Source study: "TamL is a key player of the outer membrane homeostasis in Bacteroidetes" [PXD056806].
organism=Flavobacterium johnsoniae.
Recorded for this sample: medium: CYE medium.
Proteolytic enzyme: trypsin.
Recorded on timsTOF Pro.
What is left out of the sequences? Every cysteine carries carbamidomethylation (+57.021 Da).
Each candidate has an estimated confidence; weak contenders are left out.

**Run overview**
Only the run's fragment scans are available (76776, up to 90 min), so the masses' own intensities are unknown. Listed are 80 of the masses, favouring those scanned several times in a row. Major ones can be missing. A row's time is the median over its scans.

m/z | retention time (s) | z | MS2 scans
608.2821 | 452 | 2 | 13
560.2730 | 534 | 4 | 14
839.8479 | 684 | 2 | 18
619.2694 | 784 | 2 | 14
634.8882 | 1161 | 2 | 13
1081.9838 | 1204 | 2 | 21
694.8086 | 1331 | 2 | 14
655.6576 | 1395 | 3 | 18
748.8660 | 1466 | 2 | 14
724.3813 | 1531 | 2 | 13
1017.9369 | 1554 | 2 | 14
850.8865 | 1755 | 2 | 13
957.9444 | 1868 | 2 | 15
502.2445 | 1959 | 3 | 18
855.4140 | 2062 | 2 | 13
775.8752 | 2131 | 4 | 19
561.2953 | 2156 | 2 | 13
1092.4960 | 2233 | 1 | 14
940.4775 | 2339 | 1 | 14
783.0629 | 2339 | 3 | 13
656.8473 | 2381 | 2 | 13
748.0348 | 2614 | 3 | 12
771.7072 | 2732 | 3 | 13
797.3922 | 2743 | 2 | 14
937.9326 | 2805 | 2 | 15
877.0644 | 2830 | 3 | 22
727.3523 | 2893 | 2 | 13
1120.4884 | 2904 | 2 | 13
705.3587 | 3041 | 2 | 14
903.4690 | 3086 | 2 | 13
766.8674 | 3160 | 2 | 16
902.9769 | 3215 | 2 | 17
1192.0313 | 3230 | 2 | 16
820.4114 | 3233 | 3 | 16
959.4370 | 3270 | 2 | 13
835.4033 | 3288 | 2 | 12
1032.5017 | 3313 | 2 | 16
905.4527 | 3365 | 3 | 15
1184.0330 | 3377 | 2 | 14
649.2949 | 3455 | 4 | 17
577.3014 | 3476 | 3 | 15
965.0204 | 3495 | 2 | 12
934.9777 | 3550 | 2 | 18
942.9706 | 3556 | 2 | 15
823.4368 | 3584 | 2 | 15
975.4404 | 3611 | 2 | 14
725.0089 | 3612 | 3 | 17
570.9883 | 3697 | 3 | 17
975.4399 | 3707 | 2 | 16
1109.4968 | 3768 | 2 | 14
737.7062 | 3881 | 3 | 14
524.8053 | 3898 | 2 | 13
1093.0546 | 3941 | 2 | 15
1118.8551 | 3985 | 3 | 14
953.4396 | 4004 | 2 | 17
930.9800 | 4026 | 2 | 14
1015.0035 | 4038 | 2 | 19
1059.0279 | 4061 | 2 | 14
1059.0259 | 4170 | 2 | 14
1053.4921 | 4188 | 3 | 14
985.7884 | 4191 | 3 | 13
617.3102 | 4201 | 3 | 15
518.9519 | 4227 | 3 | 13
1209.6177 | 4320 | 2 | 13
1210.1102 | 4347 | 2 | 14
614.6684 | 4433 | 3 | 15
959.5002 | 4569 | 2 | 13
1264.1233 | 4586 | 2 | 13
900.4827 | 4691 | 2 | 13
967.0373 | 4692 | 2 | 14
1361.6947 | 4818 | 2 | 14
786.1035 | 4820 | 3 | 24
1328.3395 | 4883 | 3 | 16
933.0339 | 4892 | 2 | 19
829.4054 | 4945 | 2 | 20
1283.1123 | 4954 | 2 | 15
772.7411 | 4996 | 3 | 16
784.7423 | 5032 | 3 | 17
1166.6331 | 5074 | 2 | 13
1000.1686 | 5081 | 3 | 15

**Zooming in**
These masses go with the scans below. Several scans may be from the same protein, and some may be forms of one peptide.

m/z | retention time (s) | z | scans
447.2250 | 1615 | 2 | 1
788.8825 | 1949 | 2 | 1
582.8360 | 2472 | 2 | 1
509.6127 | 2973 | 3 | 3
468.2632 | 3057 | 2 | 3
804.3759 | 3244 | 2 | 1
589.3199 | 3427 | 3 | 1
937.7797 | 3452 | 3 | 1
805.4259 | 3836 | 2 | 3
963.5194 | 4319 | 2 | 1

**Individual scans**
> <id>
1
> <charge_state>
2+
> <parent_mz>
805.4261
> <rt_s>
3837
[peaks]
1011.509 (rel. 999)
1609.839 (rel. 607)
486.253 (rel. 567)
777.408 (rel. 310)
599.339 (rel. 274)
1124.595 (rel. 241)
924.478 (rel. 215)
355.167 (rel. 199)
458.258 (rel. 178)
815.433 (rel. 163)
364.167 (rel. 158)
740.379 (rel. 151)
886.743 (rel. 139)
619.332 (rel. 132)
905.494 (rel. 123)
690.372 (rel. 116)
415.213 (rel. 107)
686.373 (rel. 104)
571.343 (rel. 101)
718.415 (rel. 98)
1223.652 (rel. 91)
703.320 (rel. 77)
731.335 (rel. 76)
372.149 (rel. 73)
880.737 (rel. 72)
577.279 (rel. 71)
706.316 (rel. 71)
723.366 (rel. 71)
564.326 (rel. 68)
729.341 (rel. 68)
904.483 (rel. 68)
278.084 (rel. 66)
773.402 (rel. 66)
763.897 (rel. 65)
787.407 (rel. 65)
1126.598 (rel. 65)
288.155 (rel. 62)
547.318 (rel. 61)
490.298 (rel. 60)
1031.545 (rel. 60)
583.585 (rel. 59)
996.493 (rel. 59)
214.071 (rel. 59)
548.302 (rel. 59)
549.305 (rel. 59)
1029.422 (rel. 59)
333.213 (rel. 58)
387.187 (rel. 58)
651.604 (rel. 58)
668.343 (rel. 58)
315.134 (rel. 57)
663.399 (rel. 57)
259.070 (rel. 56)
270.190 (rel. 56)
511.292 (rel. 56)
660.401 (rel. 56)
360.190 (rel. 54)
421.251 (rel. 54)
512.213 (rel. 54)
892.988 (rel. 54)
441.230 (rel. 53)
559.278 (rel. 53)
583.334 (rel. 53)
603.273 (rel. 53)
Proposed peptides:
* LSADVISFSAAQSSVK, probability 99%
Source protein: Aspartate carbamoyltransferase catalytic subunit (pyrB, A5FB79)
Fragment matches: y10+ 1011.509, precursor+ 1609.839, b5+ 486.253, y8+ 777.408, b6+ 599.339, y11+ 1124.595, y9+ 924.478, a5+ 458.258, b8-H2O+ 815.433, y6+ 619.332, y7+ 690.372, b7+ 686.373, a6+ 571.343, y12+ 1223.652, y5+ 548.302, y3+ 333.213, b4+ 387.187
Further peaks fit a co-eluting peptide: EM[+15.9949]IWQGEGLGTLTR, 2+, precursor 803.90. Ions: y4+ 490.298, y5+ 547.318, y6+ 660.401, y10+ 1031.545

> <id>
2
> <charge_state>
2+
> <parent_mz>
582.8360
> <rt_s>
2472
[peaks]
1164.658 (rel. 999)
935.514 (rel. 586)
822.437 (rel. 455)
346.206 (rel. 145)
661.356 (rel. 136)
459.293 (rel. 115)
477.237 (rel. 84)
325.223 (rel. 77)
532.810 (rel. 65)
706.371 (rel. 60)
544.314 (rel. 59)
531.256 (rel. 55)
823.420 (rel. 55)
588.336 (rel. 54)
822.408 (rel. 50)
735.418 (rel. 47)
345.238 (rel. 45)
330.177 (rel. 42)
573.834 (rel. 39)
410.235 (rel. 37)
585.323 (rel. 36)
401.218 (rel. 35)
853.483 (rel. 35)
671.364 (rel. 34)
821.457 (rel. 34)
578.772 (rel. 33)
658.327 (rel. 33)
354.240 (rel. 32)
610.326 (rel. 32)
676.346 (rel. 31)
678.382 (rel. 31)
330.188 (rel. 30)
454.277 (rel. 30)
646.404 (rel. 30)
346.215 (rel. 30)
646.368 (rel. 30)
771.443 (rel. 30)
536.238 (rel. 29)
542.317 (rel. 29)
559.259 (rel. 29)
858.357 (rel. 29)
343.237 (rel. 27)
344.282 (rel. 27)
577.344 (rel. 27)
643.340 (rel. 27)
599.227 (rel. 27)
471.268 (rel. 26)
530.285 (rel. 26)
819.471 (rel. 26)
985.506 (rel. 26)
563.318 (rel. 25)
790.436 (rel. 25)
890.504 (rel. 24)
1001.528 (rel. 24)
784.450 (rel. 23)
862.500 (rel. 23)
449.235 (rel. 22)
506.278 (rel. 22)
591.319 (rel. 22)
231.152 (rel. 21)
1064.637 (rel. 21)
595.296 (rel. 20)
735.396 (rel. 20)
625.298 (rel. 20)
Proposed peptides:
* TKLSFELAQK, probability 99%
Source protein: Aspartate carbamoyltransferase catalytic subunit (pyrB, A5FB79)
Fragment matches: precursor+ 1164.658, y8+ 935.514, y7+ 822.437, y3+ 346.206, y4+ 459.293, internal LSFE 477.237, b3-H2O+ 325.223, b6+ 706.371, y5+ 588.336, precursor-H2O++ 573.834, b7++ 410.235, a6+ 678.382, b3+ 343.237, b5+ 577.344, b7+ 819.471, b8+ 890.504, b9-NH3+ 1001.528, a8+ 862.500, y6+ 735.396

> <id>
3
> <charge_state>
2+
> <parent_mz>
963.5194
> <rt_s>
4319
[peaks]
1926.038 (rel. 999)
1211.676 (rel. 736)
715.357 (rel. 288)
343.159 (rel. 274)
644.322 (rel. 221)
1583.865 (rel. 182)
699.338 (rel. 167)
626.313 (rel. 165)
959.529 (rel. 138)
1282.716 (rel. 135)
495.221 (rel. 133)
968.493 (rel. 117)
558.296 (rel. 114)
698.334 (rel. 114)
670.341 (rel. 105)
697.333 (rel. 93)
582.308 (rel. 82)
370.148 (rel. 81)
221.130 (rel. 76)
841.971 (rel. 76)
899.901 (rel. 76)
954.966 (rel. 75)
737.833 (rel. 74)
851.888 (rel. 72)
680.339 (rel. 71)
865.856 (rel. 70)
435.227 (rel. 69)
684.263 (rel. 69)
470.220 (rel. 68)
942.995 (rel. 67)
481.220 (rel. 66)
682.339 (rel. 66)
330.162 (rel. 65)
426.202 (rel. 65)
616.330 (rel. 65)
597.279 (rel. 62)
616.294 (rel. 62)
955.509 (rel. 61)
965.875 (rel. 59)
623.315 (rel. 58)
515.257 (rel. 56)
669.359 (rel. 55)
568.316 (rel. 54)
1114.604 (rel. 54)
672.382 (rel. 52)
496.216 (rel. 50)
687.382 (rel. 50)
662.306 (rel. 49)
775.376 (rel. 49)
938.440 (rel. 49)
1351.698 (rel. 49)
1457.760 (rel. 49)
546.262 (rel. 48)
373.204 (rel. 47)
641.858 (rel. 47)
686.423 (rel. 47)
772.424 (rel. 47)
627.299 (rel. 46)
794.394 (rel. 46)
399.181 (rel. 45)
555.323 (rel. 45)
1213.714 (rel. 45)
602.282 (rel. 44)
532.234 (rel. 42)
Proposed peptides:
* NEVTSLAPGVTSVLGGPTAR, probability 90%
Source protein: SusC-like TonB-dependent receptor (Fjoh_3871, A5FD40)
Fragment matches: y13+ 1211.676, b7+ 715.357, b3+ 343.159, b6+ 644.322, y17+ 1583.865, b6-H2O+ 626.313, b10+ 968.493, y6+ 558.296, b7-NH3+ 698.334, y18++ 841.971, internal EVT 330.162, a6+ 616.330, y12+ 1114.604, b14-NH3+ 1351.698, internal TSLA 373.204, y14++ 641.858, b6-NH3+ 627.299, b8-H2O+ 794.394

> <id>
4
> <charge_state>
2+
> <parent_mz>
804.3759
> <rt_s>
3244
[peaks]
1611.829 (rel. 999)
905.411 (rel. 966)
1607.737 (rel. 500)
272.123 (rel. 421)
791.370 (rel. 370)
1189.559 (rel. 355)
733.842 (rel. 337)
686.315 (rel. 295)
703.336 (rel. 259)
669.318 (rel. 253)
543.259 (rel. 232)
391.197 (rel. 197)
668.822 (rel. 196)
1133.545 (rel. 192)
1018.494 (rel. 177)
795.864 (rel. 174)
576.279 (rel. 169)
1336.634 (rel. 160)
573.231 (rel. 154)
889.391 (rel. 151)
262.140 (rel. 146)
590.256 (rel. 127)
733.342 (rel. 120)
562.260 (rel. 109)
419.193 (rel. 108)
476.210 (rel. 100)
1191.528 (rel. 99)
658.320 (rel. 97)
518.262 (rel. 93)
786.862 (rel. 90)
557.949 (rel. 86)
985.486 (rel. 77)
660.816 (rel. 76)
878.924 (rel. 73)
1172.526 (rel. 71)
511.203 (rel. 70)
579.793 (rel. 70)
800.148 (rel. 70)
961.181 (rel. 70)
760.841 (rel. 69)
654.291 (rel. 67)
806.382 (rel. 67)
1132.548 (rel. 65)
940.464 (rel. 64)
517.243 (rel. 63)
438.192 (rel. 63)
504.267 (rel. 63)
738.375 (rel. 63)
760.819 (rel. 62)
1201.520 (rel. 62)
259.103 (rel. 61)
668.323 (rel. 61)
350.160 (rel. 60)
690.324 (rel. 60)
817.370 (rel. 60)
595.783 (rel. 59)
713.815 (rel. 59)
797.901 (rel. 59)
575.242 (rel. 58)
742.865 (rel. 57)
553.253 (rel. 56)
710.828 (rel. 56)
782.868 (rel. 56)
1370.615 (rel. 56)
Proposed peptides:
* AAEFGNINTNWQDK, probability 99%
Source protein: SusC-like TonB-dependent receptor (Fjoh_3871, A5FD40)
Fragment matches: y7+ 905.411, precursor+ 1607.737, b3+ 272.123, y6+ 791.370, y10+ 1189.559, b7-NH3+ 686.315, b7+ 703.336, y11++ iso1 669.318, a4+ 391.197, y11++ 668.822, y8+ 1018.494, precursor-NH3++ 795.864, y4+ 576.279, y11+ 1336.634, b6-NH3+ 573.231, y2+ 262.140, b6+ 590.256, y12++ 733.342, a6+ 562.260, b4+ 419.193, b5+ 476.210, y10-NH3+ 1172.526, y9+ 1132.548, b11-NH3+ 1201.520, y5+ 690.324, b8+ 817.370

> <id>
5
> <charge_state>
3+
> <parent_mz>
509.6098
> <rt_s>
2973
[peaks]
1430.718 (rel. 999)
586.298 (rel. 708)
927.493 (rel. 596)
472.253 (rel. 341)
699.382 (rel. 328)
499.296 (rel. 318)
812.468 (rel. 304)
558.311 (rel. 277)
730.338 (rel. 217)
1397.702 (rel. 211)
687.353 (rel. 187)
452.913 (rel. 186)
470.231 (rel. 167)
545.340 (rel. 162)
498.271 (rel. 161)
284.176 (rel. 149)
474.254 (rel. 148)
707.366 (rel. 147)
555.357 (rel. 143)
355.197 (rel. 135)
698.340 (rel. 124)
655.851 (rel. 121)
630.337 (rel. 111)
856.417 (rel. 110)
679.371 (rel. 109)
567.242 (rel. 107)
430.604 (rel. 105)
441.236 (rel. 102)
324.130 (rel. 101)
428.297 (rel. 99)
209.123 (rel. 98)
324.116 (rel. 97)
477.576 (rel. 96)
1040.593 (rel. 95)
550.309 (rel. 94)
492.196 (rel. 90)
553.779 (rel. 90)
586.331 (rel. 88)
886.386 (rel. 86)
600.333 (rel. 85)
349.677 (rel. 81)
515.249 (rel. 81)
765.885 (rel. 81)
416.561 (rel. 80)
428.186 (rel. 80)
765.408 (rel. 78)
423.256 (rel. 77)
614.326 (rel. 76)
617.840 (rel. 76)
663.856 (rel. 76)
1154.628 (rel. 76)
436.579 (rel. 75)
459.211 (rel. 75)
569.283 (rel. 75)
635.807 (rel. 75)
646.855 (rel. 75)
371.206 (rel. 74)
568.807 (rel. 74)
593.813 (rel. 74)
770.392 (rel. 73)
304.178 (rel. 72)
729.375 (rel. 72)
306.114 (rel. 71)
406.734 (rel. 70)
Proposed peptides:
* ISATNIDLINTSHK, probability 99%
Source protein: Methyltransferase FkbM family (Fjoh_0324, A5FN58)
Fragment matches: y5+ 586.298, y8+ 927.493, y4+ 472.253, y6+ 699.382, y7+ 812.468, b5-NH3+ 470.231, y2+ 284.176, y13++ 707.366, b4-H2O+ 355.197, b7-NH3+ 698.340, y9+ 1040.593, b6+ 600.333, y12++ 663.856, y10+ 1154.628, y3+ 371.206, y10-H2O++ 568.807, y7++ 406.734

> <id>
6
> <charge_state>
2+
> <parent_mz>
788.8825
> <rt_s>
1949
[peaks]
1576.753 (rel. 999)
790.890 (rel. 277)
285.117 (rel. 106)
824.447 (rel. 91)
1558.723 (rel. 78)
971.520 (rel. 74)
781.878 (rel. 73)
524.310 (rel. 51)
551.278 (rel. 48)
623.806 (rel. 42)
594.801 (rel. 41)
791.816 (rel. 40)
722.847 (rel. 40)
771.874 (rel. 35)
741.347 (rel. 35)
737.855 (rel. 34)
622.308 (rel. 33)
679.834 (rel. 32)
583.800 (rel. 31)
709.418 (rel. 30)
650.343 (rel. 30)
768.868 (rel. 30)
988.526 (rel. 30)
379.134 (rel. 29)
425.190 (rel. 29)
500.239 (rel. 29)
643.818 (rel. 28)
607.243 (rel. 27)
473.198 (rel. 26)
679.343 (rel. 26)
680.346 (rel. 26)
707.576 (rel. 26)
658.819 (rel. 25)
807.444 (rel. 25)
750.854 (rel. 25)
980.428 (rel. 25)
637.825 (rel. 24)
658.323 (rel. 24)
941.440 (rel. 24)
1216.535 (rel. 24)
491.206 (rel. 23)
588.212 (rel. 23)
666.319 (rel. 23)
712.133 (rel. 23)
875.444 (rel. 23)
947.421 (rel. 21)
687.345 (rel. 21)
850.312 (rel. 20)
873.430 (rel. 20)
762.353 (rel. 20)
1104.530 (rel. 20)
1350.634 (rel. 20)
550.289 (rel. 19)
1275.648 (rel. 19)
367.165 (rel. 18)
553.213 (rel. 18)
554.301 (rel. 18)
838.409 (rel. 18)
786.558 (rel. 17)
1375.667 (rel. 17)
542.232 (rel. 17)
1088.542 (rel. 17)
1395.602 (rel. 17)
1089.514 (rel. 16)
Proposed peptides:
* NSTSTDFDGKYTLK, probability 99%
Source protein: SusC-like TonB-dependent receptor (Fjoh_3871, A5FD40)
Fragment matches: precursor+ 1576.753, b3-H2O+ 285.117, y7+ 824.447, y8+ 971.520, y4+ 524.310, y13-H2O++ 722.847, y12-NH3++ 679.834, y6+ 709.418, b5-H2O+ 473.198, y12-H2O++ 679.343, y11++ 637.825, b11+ 1216.535, b5+ 491.206, b8-H2O+ 850.312, y12+ 1375.667

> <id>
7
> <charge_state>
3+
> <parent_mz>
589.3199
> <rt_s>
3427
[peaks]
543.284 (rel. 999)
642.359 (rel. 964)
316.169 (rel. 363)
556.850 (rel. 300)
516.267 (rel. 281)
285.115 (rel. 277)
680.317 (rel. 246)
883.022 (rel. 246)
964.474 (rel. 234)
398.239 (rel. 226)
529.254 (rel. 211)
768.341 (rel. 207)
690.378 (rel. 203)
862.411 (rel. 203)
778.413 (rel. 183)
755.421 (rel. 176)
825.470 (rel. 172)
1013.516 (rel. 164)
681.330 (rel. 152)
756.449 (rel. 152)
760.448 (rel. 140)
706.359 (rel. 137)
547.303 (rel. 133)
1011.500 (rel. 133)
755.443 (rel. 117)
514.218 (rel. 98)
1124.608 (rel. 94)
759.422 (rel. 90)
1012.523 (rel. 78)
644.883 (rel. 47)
Relative to scan 1, the neutral mass is about 156.10 Da heavier. Recurring here: scan 1's y7+, y10+ and y11+. Moved by the same mass: scan 1's b4+ to 543.284 (b5+ here), b5+ to 642.359 (b6+ here), b6+ to 755.443 (b7+ here).
Proposed peptides:
* RLSADVISFSAAQSSVK, probability 90%
Source protein: Aspartate carbamoyltransferase catalytic subunit (pyrB, A5FB79)
Fragment matches: b5+ 543.284, b6+ 642.359, y7+ 690.378, y10+ 1011.500, b7+ 755.443, y11+ 1124.608

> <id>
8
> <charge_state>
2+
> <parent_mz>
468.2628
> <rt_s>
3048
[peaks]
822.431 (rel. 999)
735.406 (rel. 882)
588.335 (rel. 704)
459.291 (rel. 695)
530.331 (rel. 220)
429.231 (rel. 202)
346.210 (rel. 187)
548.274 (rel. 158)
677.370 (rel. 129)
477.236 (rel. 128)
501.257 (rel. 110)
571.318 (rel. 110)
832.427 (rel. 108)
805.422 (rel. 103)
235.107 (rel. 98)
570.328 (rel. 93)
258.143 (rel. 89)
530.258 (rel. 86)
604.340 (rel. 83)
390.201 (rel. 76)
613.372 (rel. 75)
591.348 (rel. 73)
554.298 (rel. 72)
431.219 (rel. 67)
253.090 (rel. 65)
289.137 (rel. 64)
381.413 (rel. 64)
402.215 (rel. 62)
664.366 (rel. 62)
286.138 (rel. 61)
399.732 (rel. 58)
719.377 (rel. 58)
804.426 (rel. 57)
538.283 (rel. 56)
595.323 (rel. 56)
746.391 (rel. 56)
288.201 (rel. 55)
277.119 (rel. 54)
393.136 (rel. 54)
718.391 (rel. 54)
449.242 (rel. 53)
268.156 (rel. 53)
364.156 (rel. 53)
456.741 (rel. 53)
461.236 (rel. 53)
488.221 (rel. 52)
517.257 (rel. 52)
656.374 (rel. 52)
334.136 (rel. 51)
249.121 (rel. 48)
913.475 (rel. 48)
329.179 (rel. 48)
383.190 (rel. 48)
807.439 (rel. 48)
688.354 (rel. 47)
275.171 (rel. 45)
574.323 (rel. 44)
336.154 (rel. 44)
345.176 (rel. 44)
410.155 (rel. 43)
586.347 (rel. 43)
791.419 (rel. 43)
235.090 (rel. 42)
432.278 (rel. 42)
Relative to scan 2, the neutral mass is about 229.15 Da lighter. Shared peaks include that scan's y3+, y4+, y5+, y6+ and y7+. Moved by the same mass: that scan's b6+ to 477.236 (b4+ here).
Proposed peptides:
* LSFELAQK, probability 99%
Source protein: Aspartate carbamoyltransferase catalytic subunit (pyrB, A5FB79)
Fragment matches: y7+ 822.431, y6+ 735.406, y5+ 588.335, y4+ 459.291, y3+ 346.210, b4+ 477.236, y5-NH3+ 571.318, y7-NH3+ 805.422, internal SF 235.107, y5-H2O+ 570.328, y2-NH3+ 258.143, internal FEL 390.201, y7-H2O+ 804.426, internal FE 277.119, a4+ 449.242, internal FELA 461.236, y3-NH3+ 329.179, y2+ 275.171

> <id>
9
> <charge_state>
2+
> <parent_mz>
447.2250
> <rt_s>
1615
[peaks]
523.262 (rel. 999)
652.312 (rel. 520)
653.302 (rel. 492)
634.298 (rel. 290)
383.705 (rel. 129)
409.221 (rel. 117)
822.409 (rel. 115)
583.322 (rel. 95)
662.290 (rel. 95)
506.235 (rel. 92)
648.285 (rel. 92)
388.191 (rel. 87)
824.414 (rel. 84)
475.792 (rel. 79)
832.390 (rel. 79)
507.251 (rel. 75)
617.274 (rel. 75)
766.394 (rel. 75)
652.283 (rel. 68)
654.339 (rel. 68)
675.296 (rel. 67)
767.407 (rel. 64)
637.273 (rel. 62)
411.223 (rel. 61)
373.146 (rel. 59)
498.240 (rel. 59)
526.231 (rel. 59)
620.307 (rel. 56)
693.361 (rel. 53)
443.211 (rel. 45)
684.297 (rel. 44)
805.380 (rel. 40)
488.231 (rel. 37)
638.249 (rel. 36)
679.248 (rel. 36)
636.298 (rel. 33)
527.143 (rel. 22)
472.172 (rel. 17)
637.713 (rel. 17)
Proposed peptides:
* AGLENFSR, probability 99%
Source protein: SusC-like TonB-dependent receptor (Fjoh_3871, A5FD40)
Fragment matches: y4+ 523.262, y5+ 652.312, y5-H2O+ 634.298, y3+ 409.221, y7+ 822.409, y4-NH3+ 506.235, y7-NH3+ 805.380

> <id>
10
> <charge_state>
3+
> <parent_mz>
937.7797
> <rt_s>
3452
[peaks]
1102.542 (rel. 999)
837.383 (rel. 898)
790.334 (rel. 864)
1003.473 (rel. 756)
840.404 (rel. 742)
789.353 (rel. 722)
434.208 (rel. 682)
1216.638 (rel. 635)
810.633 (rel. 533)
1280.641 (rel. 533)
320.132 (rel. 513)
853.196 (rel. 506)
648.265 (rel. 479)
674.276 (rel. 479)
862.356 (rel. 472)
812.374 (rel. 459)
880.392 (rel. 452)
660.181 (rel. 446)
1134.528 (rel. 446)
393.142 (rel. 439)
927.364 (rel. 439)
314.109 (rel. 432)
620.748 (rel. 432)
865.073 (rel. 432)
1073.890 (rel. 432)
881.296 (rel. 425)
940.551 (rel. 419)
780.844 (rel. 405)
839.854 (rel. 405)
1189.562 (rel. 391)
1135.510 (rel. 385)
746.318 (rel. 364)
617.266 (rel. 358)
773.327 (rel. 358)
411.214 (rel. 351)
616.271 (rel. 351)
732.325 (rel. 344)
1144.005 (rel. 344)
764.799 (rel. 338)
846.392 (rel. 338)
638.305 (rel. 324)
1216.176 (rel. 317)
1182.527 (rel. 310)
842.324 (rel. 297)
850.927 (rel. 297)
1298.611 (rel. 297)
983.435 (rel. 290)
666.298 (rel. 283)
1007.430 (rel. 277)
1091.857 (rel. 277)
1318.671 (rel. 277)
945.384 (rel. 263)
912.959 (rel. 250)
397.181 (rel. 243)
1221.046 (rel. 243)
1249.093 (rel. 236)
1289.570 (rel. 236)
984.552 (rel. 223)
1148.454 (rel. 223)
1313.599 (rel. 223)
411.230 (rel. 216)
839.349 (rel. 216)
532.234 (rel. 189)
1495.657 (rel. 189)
Proposed peptides:
* QAFSTTNETNSQGQTIVYDNSLTYK with an M+1 precursor, probability 55%
Source protein: SusC-like TonB-dependent receptor (Fjoh_3871, A5FD40), if the peptide is right
Fragment matches: y9+ 1102.542, y8+ 1003.473, y7+ 840.404, b4+ 434.208, b8-NH3+ 862.356, b7-H2O+ 732.325, y3+ 411.230

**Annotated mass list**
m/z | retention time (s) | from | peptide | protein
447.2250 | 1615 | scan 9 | AGLENFSR | SusC-like TonB-dependent receptor (A5FD40)
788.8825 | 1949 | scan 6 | NSTSTDFDGKYTLK | SusC-like TonB-dependent receptor (A5FD40)
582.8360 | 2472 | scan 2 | TKLSFELAQK | pyrB
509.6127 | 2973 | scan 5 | ISATNIDLINTSHK | Methyltransferase FkbM family (A5FN58)
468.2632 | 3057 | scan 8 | LSFELAQK | pyrB
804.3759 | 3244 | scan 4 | AAEFGNINTNWQDK | SusC-like TonB-dependent receptor (A5FD40)
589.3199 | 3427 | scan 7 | RLSADVISFSAAQSSVK | pyrB
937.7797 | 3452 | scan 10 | QAFSTTNETNSQGQTIVYDNSLTYK with an M+1 precursor (uncertain) | SusC-like TonB-dependent receptor (A5FD40), if the peptide is right
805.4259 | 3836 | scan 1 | LSADVISFSAAQSSVK | pyrB
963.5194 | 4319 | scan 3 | NEVTSLAPGVTSVLGGPTAR | SusC-like TonB-dependent receptor (A5FD40)

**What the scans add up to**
- Scans 1, 2, 7 and 8: 4 peptides of Aspartate carbamoyltransferase catalytic subunit (pyrB, A5FB79). These scans cover residues 60-86 of its 308 residues.
- Scans 3, 4, 6 and 9: 4 peptides of SusC-like TonB-dependent receptor (Fjoh_3871, A5FD40). These scans cover residues 51-64, 271-284 and 742-769 of its 1002 residues. Scan 10 may belong here too.